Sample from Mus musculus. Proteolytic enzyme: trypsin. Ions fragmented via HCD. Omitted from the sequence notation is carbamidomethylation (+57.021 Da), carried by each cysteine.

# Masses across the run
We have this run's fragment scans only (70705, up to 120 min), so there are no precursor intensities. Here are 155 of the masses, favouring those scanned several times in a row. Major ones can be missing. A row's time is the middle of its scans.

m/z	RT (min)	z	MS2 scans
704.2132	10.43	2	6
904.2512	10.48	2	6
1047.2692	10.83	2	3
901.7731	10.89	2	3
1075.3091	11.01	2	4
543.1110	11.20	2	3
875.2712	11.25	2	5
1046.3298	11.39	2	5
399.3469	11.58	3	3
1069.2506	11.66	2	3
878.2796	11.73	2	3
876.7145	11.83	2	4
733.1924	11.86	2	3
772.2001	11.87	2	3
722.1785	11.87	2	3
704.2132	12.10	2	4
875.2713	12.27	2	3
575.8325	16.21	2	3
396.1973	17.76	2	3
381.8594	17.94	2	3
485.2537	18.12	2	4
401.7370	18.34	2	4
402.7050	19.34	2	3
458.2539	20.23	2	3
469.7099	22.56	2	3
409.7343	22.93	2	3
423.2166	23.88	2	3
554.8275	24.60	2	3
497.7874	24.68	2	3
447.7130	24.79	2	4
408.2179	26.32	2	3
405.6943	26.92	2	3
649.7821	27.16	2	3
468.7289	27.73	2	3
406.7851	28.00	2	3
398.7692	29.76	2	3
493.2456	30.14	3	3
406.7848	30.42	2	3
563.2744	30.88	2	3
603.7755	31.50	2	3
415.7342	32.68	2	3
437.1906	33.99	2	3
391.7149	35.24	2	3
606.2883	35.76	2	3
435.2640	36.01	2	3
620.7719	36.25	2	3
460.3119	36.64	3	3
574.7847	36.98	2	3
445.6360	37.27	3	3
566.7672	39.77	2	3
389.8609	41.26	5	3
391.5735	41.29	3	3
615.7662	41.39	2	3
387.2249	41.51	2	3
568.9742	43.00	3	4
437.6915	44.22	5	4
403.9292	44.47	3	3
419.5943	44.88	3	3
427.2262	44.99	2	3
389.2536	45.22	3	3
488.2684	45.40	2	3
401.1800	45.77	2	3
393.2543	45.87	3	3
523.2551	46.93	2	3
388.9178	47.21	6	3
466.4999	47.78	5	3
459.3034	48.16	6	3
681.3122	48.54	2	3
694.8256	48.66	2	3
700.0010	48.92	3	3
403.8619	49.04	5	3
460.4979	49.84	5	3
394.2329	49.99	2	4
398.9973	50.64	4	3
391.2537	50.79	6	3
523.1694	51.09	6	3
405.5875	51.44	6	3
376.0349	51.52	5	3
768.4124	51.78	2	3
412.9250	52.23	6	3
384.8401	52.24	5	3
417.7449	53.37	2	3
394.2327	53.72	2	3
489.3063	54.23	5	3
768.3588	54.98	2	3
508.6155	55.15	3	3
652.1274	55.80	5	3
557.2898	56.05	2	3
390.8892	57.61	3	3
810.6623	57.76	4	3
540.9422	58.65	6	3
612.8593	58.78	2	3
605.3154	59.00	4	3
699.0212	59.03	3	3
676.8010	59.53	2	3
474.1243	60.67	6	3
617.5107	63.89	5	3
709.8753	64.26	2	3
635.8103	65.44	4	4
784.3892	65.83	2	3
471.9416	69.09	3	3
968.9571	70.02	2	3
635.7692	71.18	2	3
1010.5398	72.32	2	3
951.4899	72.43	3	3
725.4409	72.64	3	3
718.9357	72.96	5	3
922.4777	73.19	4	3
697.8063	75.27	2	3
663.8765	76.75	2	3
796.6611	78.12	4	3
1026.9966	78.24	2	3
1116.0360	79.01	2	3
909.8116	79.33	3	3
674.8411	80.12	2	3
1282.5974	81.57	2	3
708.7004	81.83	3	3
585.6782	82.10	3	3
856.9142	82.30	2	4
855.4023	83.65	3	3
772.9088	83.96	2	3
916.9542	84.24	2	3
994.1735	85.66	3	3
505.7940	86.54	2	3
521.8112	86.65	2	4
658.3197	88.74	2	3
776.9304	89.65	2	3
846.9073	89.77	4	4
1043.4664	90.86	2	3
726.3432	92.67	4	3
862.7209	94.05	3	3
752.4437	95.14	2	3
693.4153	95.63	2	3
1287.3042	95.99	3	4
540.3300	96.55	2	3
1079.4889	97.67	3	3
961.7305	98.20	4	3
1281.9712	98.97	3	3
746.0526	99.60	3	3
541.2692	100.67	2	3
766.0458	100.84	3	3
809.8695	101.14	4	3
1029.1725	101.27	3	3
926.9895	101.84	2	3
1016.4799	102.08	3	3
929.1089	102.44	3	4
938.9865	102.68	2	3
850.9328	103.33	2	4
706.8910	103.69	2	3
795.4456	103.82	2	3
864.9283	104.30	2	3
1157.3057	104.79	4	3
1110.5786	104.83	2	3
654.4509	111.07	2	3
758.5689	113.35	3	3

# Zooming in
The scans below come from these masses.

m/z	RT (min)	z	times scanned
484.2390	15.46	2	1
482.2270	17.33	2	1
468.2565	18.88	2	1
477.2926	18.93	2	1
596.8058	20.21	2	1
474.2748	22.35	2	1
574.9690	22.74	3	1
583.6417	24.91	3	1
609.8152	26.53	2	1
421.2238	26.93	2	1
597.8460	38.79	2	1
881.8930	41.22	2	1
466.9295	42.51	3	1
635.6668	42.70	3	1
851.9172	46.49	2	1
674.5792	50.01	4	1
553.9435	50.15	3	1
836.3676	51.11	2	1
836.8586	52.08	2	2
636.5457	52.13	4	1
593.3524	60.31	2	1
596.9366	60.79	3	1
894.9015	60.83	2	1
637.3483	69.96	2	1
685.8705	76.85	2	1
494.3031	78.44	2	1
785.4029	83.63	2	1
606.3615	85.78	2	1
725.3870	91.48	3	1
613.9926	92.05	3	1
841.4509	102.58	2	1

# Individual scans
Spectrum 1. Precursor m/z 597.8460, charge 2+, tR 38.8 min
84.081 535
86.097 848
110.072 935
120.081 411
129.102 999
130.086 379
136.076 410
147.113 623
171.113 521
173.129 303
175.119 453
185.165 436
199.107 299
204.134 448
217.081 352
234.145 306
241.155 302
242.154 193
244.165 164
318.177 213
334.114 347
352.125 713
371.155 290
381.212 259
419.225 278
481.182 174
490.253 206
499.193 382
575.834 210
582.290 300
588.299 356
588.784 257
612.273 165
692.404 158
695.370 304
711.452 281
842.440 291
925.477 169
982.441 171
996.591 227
Fragment matches: {"147.113": "y1", "711.452": "y6", "996.591": "y9", "199.107": "b2", "371.155": "b4", "129.102": "y1-H2O", "130.086": "y1-NH3", "171.113": "a2", "84.081": "imm(K-NH3)", "86.097": "imm(L/I)", "110.072": "imm(H)"}
Match: [+26.0157]-TADGIVSHLKK
ID confidence: 0.30

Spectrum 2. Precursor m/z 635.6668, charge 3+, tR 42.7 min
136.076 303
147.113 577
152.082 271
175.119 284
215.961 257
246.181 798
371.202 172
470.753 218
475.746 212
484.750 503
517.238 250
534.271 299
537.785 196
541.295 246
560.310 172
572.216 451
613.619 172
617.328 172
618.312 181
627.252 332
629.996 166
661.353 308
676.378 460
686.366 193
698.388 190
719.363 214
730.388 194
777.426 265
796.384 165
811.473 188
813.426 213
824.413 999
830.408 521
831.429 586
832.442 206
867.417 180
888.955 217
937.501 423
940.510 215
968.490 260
Fragment matches: {"147.113": "y1", "246.181": "y2", "560.310": "y5", "661.353": "y6", "824.413": "y7", "937.501": "y8", "537.785": "y9++", "686.366": "y12++", "888.955": "y16++", "534.271": "b5", "730.388": "b7", "831.429": "b8", "968.490": "b9", "484.750": "b9++", "541.295": "b10++", "830.408": "b15++", "517.238": "b5-NH3", "813.426": "b8-H2O", "475.746": "b9-H2O++", "629.996": "prec-NH3+++", "136.076": "imm(Y)"}
Match: KGSFNPVTHIYTAQDVK
ID confidence: 0.99

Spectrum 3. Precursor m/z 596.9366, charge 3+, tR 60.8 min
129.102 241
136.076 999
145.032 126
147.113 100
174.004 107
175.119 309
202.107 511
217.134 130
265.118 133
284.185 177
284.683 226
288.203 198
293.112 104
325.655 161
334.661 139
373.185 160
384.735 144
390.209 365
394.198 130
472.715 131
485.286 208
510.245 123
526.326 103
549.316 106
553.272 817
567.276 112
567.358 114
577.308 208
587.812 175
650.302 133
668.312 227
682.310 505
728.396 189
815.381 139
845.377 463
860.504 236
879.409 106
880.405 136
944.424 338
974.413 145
Fragment matches: {"175.119": "y1", "390.209": "y3", "553.272": "y4", "682.310": "y5", "845.377": "y6", "974.413": "y7", "373.185": "b3", "510.245": "b4", "668.312": "b6", "334.661": "b6++", "815.381": "b7", "944.424": "b8", "472.715": "b8++", "650.302": "b6-H2O", "325.655": "b6-H2O++", "217.134": "a2", "265.118": "internal EY-CO", "293.112": "internal EY", "136.076": "imm(Y)"}
Match: [+26.0157]-FAQHGTFEYEYSQR
ID confidence: 0.80

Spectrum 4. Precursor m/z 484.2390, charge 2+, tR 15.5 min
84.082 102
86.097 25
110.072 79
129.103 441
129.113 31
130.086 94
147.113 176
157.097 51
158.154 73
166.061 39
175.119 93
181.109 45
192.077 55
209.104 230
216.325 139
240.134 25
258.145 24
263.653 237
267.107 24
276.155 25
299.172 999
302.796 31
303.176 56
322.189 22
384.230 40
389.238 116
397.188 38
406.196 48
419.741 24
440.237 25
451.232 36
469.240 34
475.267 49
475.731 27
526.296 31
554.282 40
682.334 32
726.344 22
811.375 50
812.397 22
Fragment matches: {"175.119": "y1", "303.176": "y2", "440.237": "y3", "554.282": "y4", "682.334": "y5", "811.375": "y6", "406.196": "y6++", "157.097": "b2", "397.188": "b7++", "129.103": "a2", "258.145": "a3", "475.731": "prec-NH3++", "110.072": "imm(H)", "129.113": "imm(R)"}
Match: GVEQNHQR
ID confidence: 0.99

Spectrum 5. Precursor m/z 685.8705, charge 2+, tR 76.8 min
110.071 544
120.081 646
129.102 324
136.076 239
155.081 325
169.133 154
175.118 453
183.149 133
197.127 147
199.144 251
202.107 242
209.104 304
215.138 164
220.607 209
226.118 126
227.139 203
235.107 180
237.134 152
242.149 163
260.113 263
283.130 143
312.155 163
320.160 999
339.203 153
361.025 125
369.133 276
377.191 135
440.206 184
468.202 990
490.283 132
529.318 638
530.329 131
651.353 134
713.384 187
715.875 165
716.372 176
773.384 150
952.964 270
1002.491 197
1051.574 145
Fragment matches: no ion series assigned
Match: no reliable match

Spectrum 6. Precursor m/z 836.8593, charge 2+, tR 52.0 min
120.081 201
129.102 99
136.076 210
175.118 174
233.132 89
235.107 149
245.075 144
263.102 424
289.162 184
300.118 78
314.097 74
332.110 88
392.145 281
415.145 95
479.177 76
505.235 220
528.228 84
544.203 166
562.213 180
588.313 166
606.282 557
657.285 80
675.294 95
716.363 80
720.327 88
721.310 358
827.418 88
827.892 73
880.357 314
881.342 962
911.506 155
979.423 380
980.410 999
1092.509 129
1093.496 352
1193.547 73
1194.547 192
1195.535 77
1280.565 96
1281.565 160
Fragment matches: {"175.118": "y1", "289.162": "y3", "505.235": "y5", "606.282": "y6", "721.310": "y7", "881.342": "y8", "980.410": "y9", "1093.496": "y10", "1194.547": "y11", "1281.565": "y12", "263.102": "b2", "392.145": "b3", "479.177": "b4", "562.213": "b5-H2O", "675.294": "b6-H2O", "235.107": "a2", "245.075": "internal DE", "314.097": "internal DES-H2O", "332.110": "internal DES", "120.081": "imm(F)"}
Match: FDESTIVCN[+0.9840]TSEGGR
ID confidence: 0.99

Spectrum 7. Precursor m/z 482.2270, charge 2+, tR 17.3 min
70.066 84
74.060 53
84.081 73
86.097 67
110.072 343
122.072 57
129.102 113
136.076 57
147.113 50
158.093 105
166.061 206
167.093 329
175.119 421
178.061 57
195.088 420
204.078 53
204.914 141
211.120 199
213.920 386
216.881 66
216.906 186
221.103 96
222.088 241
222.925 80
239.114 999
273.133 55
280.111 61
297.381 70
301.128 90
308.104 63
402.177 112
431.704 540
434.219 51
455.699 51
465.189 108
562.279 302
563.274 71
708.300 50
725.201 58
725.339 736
Fragment matches: {"175.119": "y1", "434.219": "y3", "562.279": "y4", "725.339": "y5", "431.704": "y6++", "239.114": "b2", "402.177": "b3", "158.093": "y1-NH3", "273.133": "y4-NH3++", "221.103": "b2-H2O", "74.060": "a1", "211.120": "a2", "301.128": "internal HY", "110.072": "imm(H)", "136.076": "imm(Y)"}
Match: THYQQMR
ID confidence: 0.98

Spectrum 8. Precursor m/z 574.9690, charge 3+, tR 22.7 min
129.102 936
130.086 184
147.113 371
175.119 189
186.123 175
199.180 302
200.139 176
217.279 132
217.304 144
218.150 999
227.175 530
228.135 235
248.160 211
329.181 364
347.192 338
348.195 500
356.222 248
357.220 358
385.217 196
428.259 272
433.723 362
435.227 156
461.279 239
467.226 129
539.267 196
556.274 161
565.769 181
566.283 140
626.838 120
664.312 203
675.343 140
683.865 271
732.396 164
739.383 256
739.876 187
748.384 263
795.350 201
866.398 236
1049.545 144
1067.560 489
Fragment matches: {"147.113": "y1", "248.160": "y2", "385.217": "y3", "732.396": "y6", "435.227": "y7++", "1067.560": "y9", "626.838": "y11++", "683.865": "y12++", "748.384": "y13++", "228.135": "b3", "129.102": "y1-H2O", "130.086": "y1-NH3", "1049.545": "y9-H2O", "675.343": "y12-NH3++", "739.383": "y13-H2O++", "739.876": "y13-NH3++", "200.139": "a3"}
Match: AGVENGKPTHFTVHTK
ID confidence: 0.99

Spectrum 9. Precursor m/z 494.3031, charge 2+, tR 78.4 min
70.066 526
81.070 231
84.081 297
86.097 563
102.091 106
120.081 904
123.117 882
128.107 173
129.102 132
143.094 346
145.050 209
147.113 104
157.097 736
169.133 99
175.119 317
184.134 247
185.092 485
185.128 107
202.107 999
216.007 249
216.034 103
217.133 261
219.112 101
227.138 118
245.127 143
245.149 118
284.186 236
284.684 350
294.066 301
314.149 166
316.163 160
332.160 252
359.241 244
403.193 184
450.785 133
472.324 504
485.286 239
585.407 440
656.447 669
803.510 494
Fragment matches: {"175.119": "y1", "359.241": "y3", "472.324": "y4", "585.407": "y5", "656.447": "y6", "803.510": "y7", "450.785": "y8++", "185.092": "b2", "332.160": "b3", "403.193": "b4", "314.149": "b3-H2O", "157.097": "a2", "185.128": "internal AL", "217.133": "internal PF-CO", "219.112": "internal FA", "245.127": "internal PF", "316.163": "internal PFA", "70.066": "imm(P)", "86.097": "imm(L/I)", "120.081": "imm(F)"}
Match: SPFALLALR
ID confidence: 0.99

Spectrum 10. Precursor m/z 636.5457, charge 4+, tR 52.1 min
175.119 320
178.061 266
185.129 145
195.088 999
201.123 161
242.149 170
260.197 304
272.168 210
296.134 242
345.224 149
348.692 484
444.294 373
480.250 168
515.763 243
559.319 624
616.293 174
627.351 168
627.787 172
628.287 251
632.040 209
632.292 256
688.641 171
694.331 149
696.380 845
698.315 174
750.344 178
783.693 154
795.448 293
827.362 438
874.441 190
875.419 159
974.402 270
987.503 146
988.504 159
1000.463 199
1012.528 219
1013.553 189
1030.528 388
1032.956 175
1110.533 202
Fragment matches: {"175.119": "y1", "345.224": "y3", "444.294": "y4", "559.319": "y5", "696.380": "y6", "348.692": "y6++", "795.448": "y7", "688.641": "y17+++", "783.693": "y20+++", "195.088": "b2", "296.134": "b3", "750.344": "y13-NH3++", "632.040": "prec-H2O++++", "632.292": "prec-NH3++++", "185.129": "internal AI", "201.123": "internal IS"}
Match: GHTAISYCHETM[+15.9949]TGWVHDVLGR
ID confidence: 0.90

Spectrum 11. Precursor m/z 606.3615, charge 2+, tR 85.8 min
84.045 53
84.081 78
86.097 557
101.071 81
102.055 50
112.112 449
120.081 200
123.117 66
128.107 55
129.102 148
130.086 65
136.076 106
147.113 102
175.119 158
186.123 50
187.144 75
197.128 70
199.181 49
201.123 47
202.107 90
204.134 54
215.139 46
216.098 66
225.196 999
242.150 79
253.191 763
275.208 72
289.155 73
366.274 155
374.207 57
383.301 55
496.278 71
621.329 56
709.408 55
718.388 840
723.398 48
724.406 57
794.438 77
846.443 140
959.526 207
Fragment matches: {"175.119": "y1", "621.329": "y5", "718.388": "y6", "846.443": "y7", "959.526": "y8", "253.191": "b2", "366.274": "b3", "112.112": "a1", "225.196": "a2", "242.150": "internal LQ", "84.045": "imm(Q-NH3)", "86.097": "imm(L/I)", "101.071": "imm(Q)", "136.076": "imm(Y)"}
Match: [+26.0157]-LLLQPSPYVR
ID confidence: 0.80

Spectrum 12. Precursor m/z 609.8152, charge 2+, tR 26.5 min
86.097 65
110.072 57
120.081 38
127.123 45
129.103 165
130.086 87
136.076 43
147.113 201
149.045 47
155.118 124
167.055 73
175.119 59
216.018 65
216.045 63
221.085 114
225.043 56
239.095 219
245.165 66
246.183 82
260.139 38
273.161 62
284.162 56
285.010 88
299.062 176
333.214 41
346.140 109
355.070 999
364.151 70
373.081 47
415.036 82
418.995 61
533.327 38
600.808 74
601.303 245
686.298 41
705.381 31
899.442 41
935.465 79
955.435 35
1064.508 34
Fragment matches: {"147.113": "y1", "246.183": "y2", "333.214": "y3", "533.327": "y5", "705.381": "y7", "935.465": "y9", "1064.508": "y10", "155.118": "b1", "284.162": "b2", "686.298": "b6", "129.103": "y1-H2O", "130.086": "y1-NH3", "955.435": "b9-H2O", "127.123": "a1", "600.808": "prec-H2O++", "601.303": "prec-NH3++"}
Match: [+26.0157]-KETEGDVTSVK
ID confidence: 0.90

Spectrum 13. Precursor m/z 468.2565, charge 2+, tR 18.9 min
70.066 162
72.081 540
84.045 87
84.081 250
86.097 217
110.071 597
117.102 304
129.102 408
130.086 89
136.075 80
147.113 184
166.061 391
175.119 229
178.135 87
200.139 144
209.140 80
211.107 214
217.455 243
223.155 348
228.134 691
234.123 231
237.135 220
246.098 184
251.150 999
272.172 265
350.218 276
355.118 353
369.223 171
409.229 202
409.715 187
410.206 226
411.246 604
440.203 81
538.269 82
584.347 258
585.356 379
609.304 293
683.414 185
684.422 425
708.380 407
Fragment matches: {"175.119": "y1", "272.172": "y2", "409.229": "y3", "538.269": "y4", "609.304": "y5", "708.380": "y6", "228.134": "b2", "409.715": "y7-H2O++", "410.206": "y7-NH3++", "211.107": "b2-NH3", "200.139": "a2", "70.066": "imm(P)", "72.081": "imm(V)", "84.045": "imm(E-H2O)", "110.071": "imm(H)"}
Match: VQVAEHPR
ID confidence: 0.99

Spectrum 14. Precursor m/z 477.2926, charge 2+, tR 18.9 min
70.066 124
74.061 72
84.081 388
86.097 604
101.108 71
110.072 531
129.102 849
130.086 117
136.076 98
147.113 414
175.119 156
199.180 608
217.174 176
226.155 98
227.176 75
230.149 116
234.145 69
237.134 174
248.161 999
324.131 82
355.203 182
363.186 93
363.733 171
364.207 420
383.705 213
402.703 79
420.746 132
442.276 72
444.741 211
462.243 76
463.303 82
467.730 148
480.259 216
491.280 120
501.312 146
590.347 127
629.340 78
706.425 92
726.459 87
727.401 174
Fragment matches: {"147.113": "y1", "248.161": "y2", "363.186": "y3", "491.280": "y4", "590.347": "y5", "727.401": "y6", "364.207": "y6++", "420.746": "y7++", "227.176": "b2", "463.303": "b4", "706.425": "b6", "129.102": "y1-H2O", "130.086": "y1-NH3", "230.149": "y2-H2O", "355.203": "y6-H2O++", "199.180": "a2", "237.134": "internal HV", "74.061": "imm(T)", "84.081": "imm(K-NH3)", "86.097": "imm(L/I)", "101.108": "imm(K)", "110.072": "imm(H)"}
Match: LIHVKDTK
ID confidence: 0.99

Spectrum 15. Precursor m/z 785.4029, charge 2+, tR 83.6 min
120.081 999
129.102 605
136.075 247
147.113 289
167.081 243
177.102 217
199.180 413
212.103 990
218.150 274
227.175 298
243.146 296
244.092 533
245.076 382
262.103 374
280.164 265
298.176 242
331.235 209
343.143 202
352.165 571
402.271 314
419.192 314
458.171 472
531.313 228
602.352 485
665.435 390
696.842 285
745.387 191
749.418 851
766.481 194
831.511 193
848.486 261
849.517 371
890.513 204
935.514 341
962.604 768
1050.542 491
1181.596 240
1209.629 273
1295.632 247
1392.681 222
Fragment matches: {"262.103": "y2", "352.165": "b3", "890.513": "b8", "1209.629": "b11", "244.092": "y2-H2O", "245.076": "y2-NH3", "177.102": "a2", "280.164": "internal PTV-H2O", "298.176": "internal PTV", "419.192": "internal VFGD", "120.081": "imm(F)"}
Match: GFFIKPTVFGDVQD
ID confidence: 0.80

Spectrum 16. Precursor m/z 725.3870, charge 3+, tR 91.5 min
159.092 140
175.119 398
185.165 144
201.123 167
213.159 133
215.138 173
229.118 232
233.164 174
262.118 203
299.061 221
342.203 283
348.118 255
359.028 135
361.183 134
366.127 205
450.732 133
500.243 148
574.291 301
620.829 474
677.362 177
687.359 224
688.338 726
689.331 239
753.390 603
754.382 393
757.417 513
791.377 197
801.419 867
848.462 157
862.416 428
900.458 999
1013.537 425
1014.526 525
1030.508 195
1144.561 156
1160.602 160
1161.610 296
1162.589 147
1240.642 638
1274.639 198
Fragment matches: {"175.119": "y1", "361.183": "y3", "574.291": "y6", "688.338": "y7", "801.419": "y8", "1014.526": "y10", "1161.610": "y11", "500.243": "b4", "753.390": "b7", "900.458": "b8", "450.732": "b8++", "1013.537": "b9", "1160.602": "b10", "1274.639": "b11", "687.359": "b12++", "1144.561": "y11-NH3", "185.165": "internal VL-CO", "213.159": "internal VL", "262.118": "internal FN"}
Match: RVDEPGVFIFNVLNGGVADR
ID confidence: 0.99

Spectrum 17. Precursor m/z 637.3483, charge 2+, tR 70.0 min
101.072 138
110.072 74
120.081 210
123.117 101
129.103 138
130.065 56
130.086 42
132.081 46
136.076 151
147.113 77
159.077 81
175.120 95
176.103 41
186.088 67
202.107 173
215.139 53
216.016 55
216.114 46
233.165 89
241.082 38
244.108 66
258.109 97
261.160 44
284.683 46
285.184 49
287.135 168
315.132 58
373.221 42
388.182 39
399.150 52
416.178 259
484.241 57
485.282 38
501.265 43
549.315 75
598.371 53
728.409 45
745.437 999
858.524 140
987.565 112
Fragment matches: {"549.315": "y4", "745.437": "y6", "373.221": "y6++", "858.524": "y7", "987.565": "y8", "159.077": "b2", "287.135": "b3", "416.178": "b4", "728.409": "y6-NH3", "485.282": "y8-H2O++", "399.150": "b4-NH3", "388.182": "a4", "186.088": "internal GQ", "258.109": "internal QE", "315.132": "internal GQE", "101.072": "imm(Q)", "120.081": "imm(F)"}
Match: TGQEIPVNLRF
ID confidence: 0.99

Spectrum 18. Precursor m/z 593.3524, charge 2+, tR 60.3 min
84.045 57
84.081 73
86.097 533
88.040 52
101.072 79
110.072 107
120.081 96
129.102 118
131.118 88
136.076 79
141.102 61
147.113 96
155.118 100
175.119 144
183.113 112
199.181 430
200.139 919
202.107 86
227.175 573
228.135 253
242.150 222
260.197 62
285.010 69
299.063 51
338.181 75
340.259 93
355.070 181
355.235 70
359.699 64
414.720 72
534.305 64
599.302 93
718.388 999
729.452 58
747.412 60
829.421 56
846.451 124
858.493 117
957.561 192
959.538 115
Fragment matches: {"175.119": "y1", "534.305": "y4", "718.388": "y6", "359.699": "y6++", "846.451": "y7", "959.538": "y8", "227.175": "b2", "340.259": "b3", "829.421": "y7-NH3", "414.720": "y7-H2O++", "199.181": "a2", "242.150": "internal LQ", "355.235": "internal LLQ", "84.045": "imm(Q-NH3)", "86.097": "imm(L/I)", "101.072": "imm(Q)", "136.076": "imm(Y)"}
Match: LLLQPSPYVR
ID confidence: 0.99

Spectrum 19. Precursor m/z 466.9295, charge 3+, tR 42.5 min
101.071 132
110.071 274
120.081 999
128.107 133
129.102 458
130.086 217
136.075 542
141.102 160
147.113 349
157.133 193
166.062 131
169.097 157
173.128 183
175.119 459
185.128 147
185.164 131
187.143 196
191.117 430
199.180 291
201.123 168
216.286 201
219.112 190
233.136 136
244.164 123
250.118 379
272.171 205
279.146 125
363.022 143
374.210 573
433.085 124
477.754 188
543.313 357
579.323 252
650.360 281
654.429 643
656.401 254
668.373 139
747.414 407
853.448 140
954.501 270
Fragment matches: {"147.113": "y1", "668.373": "y5", "853.448": "y7", "954.501": "y8", "477.754": "y8++", "219.112": "b2", "129.102": "y1-H2O", "130.086": "y1-NH3", "650.360": "y5-H2O", "191.117": "a2", "101.071": "imm(Q)", "120.081": "imm(F)", "136.075": "imm(Y)"}
Match: AFIITGQTYTRK
ID confidence: 0.90

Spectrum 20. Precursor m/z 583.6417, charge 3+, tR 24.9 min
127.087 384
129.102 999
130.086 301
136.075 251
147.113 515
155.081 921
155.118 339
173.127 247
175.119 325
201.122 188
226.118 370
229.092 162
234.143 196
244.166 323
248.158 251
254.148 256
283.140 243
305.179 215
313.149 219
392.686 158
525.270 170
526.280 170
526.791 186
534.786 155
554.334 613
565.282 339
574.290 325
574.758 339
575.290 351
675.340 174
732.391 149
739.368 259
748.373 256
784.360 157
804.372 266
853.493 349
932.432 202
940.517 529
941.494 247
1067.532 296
Fragment matches: {"147.113": "y1", "248.158": "y2", "732.391": "y6", "748.373": "y13++", "155.081": "b2", "254.148": "b3", "129.102": "y1-H2O", "130.086": "y1-NH3", "525.270": "y9-H2O++", "675.340": "y12-NH3++", "739.368": "y13-H2O++", "574.290": "b11-NH3++", "127.087": "a2"}
Match: [+26.0157]-AGVENGKPTHFTVHTK
ID confidence: 0.40

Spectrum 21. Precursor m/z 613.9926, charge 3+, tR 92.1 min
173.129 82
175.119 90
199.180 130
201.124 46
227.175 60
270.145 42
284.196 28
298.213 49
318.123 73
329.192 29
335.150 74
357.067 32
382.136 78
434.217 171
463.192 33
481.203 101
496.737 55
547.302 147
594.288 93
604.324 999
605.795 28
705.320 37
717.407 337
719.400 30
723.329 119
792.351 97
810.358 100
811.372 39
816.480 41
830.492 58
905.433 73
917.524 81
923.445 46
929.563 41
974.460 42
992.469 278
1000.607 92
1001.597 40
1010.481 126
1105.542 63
Fragment matches: {"175.119": "y1", "335.150": "y2", "434.217": "y3", "547.302": "y4", "604.324": "y5", "717.407": "y6", "830.492": "y7", "917.524": "y8", "382.136": "b3", "481.203": "b4", "594.288": "b5", "723.329": "b6", "810.358": "b7", "923.445": "b8", "1010.481": "b9", "318.123": "y2-NH3", "463.192": "b4-H2O", "705.320": "b6-H2O", "792.351": "b7-H2O", "905.433": "b8-H2O", "992.469": "b9-H2O", "496.737": "b9-H2O++", "173.129": "internal SL-CO", "201.124": "internal SL", "284.196": "internal LLG"}
Match: EDHVLESLSLLGLVCR
ID confidence: 0.99
Further peaks fit a co-eluting peptide: LIALLEVLSQK/2 at m/z 613.89, with b2 227.175, b3 298.213, y7 816.480, y8 929.563, y9 1000.607

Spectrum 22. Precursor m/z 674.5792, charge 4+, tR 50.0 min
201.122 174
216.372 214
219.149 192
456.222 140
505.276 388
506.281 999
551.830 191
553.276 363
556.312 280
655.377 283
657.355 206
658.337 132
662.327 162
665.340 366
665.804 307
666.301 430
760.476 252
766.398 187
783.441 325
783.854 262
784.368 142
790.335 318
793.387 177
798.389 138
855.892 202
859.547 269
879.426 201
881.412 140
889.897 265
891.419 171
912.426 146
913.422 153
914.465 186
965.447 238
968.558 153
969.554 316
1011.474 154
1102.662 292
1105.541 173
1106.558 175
Fragment matches: {"456.222": "y4", "793.387": "y7", "1011.474": "y9", "662.327": "y12++", "798.389": "y15++", "855.892": "y16++", "891.419": "y17++", "556.312": "b5", "655.377": "b6", "783.441": "b7", "914.465": "b8", "1106.558": "y10-H2O", "766.398": "b7-NH3"}
Match: KENALVQMADGSQAQLAM[+15.9949]SHLN[+0.9840]GHK
ID confidence: 0.80

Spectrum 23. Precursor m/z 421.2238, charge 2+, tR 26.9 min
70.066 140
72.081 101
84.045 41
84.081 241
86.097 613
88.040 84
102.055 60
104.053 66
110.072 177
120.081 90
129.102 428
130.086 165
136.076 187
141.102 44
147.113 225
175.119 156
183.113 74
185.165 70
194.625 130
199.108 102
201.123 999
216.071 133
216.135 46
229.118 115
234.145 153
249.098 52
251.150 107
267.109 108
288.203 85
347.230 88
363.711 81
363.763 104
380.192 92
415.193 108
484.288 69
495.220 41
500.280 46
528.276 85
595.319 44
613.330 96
Fragment matches: {"147.113": "y1", "234.145": "y2", "347.230": "y3", "484.288": "y4", "613.330": "y5", "363.711": "y6++", "229.118": "b2", "495.220": "b4", "129.102": "y1-H2O", "130.086": "y1-NH3", "216.135": "y2-H2O", "595.319": "y5-H2O", "88.040": "a1", "201.123": "a2", "249.098": "internal EH-H2O", "251.150": "internal HL", "267.109": "internal EH", "380.192": "internal LEH", "84.045": "imm(E-H2O)", "84.081": "imm(K-NH3)", "86.097": "imm(L/I)", "102.055": "imm(E)", "110.072": "imm(H)"}
Match: DLEHLSK
ID confidence: 0.98

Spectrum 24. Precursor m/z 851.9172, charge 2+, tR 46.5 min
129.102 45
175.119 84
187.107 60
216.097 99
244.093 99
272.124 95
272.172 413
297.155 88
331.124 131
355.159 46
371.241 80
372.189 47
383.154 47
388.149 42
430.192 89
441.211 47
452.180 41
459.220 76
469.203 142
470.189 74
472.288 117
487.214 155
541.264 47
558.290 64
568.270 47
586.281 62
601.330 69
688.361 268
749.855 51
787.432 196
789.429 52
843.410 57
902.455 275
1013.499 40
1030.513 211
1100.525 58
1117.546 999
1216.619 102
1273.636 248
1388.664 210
Fragment matches: {"175.119": "y1", "272.172": "y2", "371.241": "y3", "472.288": "y4", "601.330": "y5", "688.361": "y6", "787.432": "y7", "902.455": "y8", "1030.513": "y9", "1117.546": "y10", "1216.619": "y11", "1273.636": "y12", "1388.664": "y13", "187.107": "b2", "430.192": "b4", "487.214": "b5", "586.281": "b6", "1100.525": "y10-NH3", "749.855": "y14-H2O++", "297.155": "b3-H2O", "469.203": "b5-H2O", "470.189": "b5-NH3", "568.270": "b6-H2O", "459.220": "a5", "558.290": "a6", "216.097": "internal SQ", "244.093": "internal QD", "272.124": "internal DGV", "331.124": "internal SQD", "372.189": "internal GVSQ", "388.149": "internal SQDG"}
Match: VSQDGVSQDVSETVPR
ID confidence: 0.99

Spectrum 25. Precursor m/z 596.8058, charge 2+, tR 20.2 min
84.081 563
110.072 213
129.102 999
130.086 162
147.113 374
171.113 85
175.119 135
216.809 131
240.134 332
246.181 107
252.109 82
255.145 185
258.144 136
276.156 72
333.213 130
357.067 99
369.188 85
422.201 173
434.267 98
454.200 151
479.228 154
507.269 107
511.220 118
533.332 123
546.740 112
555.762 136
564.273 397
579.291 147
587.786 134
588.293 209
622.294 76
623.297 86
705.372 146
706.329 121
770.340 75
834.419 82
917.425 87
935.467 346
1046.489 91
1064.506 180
Relative to scan 12, the neutral mass is about 26.02 Da lighter. The peaks in common include that scan's y1, y2, y3, y5, y7, y9 and y10. Shifted by that mass: scan 12's b2 to 258.144.
Fragment matches: {"147.113": "y1", "246.181": "y2", "333.213": "y3", "434.267": "y4", "533.332": "y5", "705.372": "y7", "834.419": "y8", "935.467": "y9", "1064.506": "y10", "258.144": "b2", "1046.489": "b10", "129.102": "y1-H2O", "130.086": "y1-NH3", "240.134": "b2-H2O", "588.293": "prec-NH3++", "84.081": "imm(K-NH3)"}
Match: KETEGDVTSVK
ID confidence: 0.99

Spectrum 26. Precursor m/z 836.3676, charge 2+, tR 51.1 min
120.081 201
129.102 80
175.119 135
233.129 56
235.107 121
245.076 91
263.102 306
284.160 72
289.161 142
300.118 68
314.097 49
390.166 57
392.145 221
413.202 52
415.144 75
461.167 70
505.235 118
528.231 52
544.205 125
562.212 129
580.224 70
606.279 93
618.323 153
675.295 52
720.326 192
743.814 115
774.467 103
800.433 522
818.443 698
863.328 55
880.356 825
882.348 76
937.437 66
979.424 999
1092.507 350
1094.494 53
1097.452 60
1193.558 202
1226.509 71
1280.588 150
Relative to scan 6, the neutral mass is about 0.98 Da lighter. Shared peaks include scan 6's b2, b3, y1, y3, y5 and y6. Moved by the same mass: scan 6's y7 to 720.326, y8 to 880.356, y9 to 979.424, y10 to 1092.507, y11 to 1193.558.
Fragment matches: {"175.119": "y1", "289.161": "y3", "505.235": "y5", "606.279": "y6", "720.326": "y7", "880.356": "y8", "979.424": "y9", "1092.507": "y10", "1193.558": "y11", "1280.588": "y12", "263.102": "b2", "392.145": "b3", "580.224": "b5", "863.328": "y8-NH3", "461.167": "b4-H2O", "562.212": "b5-H2O", "675.295": "b6-H2O", "235.107": "a2", "245.076": "internal DE", "120.081": "imm(F)"}
Match: FDESTIVCNTSEGGR
ID confidence: 0.99

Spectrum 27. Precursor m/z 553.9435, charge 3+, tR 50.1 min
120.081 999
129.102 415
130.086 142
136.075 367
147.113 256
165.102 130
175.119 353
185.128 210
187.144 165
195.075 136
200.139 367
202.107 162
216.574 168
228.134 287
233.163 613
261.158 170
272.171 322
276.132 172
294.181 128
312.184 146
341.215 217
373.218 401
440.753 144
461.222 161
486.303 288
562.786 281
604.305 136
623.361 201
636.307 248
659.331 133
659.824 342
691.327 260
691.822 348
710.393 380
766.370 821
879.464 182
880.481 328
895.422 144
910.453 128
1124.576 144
Fragment matches: {"175.119": "y1", "272.171": "y2", "373.218": "y3", "486.303": "y4", "623.361": "y5", "312.184": "y5++", "710.393": "y6", "440.753": "y8++", "1124.576": "y10", "562.786": "y10++", "636.307": "y11++", "261.158": "b2", "604.305": "y11-CH4SO++", "691.327": "y12-H2O++", "691.822": "y12-NH3++", "233.163": "a2", "276.132": "internal FQ", "120.081": "imm(F)"}
Match: IFQM[+15.9949]DEGLSHITPR
ID confidence: 0.99

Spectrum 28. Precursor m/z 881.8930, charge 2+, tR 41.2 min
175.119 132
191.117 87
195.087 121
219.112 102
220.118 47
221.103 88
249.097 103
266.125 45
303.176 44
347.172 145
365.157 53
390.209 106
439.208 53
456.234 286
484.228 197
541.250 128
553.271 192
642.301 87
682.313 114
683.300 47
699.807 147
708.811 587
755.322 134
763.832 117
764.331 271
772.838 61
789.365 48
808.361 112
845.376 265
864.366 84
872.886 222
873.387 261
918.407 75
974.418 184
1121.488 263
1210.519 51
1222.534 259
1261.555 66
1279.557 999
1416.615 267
Fragment matches: {"175.119": "y1", "303.176": "y2", "390.209": "y3", "553.271": "y4", "682.313": "y5", "845.376": "y6", "974.418": "y7", "1121.488": "y8", "1222.534": "y9", "1279.557": "y10", "1416.615": "y11", "708.811": "y11++", "772.838": "y12++", "808.361": "y13++", "219.112": "b2", "347.172": "b3", "484.228": "b4", "541.250": "b5", "642.301": "b6", "789.365": "b7", "918.407": "b8", "1210.519": "b10", "1261.555": "y10-H2O", "699.807": "y11-H2O++", "763.832": "y12-H2O++", "764.331": "y12-NH3++", "191.117": "a2", "456.234": "a4", "872.886": "prec-H2O++", "195.087": "internal HG", "266.125": "internal QH", "873.387": "prec-H2O++ iso1"}
Match: FAQHGTFEYEYSQR
ID confidence: 0.99

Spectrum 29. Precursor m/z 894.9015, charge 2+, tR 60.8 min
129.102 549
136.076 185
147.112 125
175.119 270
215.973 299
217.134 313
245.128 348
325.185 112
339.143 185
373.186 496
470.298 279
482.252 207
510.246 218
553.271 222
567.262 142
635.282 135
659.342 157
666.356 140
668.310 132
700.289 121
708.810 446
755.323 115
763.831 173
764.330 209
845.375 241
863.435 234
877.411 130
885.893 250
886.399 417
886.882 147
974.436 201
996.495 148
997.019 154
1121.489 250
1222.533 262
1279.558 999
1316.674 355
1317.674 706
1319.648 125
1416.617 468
Relative to scan 28, this peptide measures about 26.02 Da heavier. The peaks in common include scan 28's y1, y4, y6, y8, y9, y10, y11 and y11++. Shifted by that mass: that scan's b2 to 245.128, b3 to 373.186, b4 to 510.246, b5 to 567.262, b6 to 668.310.
Fragment matches: {"175.119": "y1", "553.271": "y4", "845.375": "y6", "1121.489": "y8", "1222.533": "y9", "1279.558": "y10", "1416.617": "y11", "708.810": "y11++", "245.128": "b2", "373.186": "b3", "510.246": "b4", "567.262": "b5", "668.310": "b6", "700.289": "b11++", "763.831": "y12-H2O++", "764.330": "y12-NH3++", "217.134": "a2", "482.252": "a4", "885.893": "prec-H2O++", "886.399": "prec-NH3++", "136.076": "imm(Y)"}
Match: [+26.0157]-FAQHGTFEYEYSQR
ID confidence: 0.85

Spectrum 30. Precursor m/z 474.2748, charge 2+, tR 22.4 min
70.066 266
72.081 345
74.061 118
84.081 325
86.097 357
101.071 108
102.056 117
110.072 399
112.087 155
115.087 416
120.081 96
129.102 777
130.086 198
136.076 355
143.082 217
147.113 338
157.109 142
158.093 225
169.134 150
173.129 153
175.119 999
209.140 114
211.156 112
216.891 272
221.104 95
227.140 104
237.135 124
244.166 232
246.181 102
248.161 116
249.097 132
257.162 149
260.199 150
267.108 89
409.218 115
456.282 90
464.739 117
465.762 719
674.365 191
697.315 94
Fragment matches: {"175.119": "y1", "674.365": "b6", "157.109": "y1-H2O", "158.093": "y1-NH3", "257.162": "y2-NH3", "465.762": "prec-NH3++", "70.066": "imm(P)", "72.081": "imm(V)", "112.087": "imm(R-NH3)", "136.076": "imm(Y)"}
Match: RVSPAYVR
ID confidence: 0.90

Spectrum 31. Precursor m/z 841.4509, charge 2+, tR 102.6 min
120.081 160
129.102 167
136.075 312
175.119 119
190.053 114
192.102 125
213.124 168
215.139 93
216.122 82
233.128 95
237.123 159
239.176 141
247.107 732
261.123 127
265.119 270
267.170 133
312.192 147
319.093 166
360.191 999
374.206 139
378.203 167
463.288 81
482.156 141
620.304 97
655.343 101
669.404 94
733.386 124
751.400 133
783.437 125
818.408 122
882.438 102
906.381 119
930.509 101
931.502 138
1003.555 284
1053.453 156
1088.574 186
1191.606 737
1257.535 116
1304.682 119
Fragment matches: {"655.343": "y5", "818.408": "y6", "931.502": "y7", "1191.606": "y9", "1304.682": "y10", "265.119": "b2", "378.203": "b3", "751.400": "b6", "129.102": "y1-H2O", "247.107": "b2-H2O", "360.191": "b3-H2O", "733.386": "b6-H2O", "237.123": "a2", "215.139": "internal TL", "233.128": "internal PY-CO", "261.123": "internal PY", "374.206": "internal LPY", "136.075": "imm(Y)"}
Match: YTLLPYLYTLMYK
ID confidence: 0.99

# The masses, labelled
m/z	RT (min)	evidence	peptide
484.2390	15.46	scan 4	GVEQNHQR
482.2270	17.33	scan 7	THYQQMR
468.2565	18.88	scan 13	VQVAEHPR
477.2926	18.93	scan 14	LIHVKDTK
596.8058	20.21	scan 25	KETEGDVTSVK
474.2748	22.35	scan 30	RVSPAYVR
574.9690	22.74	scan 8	AGVENGKPTHFTVHTK
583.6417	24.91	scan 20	[+26.0157]-AGVENGKPTHFTVHTK (only a guess)
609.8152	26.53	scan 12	[+26.0157]-KETEGDVTSVK
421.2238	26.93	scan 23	DLEHLSK
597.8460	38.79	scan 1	[+26.0157]-TADGIVSHLKK (only a guess)
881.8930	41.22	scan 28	FAQHGTFEYEYSQR
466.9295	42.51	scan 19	AFIITGQTYTRK
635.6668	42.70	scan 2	KGSFNPVTHIYTAQDVK
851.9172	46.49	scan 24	VSQDGVSQDVSETVPR
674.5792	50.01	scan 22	KENALVQMADGSQAQLAM[+15.9949]SHLN[+0.9840]GHK (uncertain)
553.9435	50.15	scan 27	IFQM[+15.9949]DEGLSHITPR
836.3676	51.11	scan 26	FDESTIVCNTSEGGR
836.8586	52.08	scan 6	FDESTIVCN[+0.9840]TSEGGR
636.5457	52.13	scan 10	GHTAISYCHETM[+15.9949]TGWVHDVLGR
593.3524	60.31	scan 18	LLLQPSPYVR
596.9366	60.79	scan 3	[+26.0157]-FAQHGTFEYEYSQR (uncertain)
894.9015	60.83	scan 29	[+26.0157]-FAQHGTFEYEYSQR
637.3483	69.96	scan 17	TGQEIPVNLRF
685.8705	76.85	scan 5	unlabelled
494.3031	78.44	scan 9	SPFALLALR
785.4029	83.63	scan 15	GFFIKPTVFGDVQD (uncertain)
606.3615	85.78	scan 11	[+26.0157]-LLLQPSPYVR (uncertain)
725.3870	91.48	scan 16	RVDEPGVFIFNVLNGGVADR
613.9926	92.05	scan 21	EDHVLESLSLLGLVCR
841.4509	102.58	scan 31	YTLLPYLYTLMYK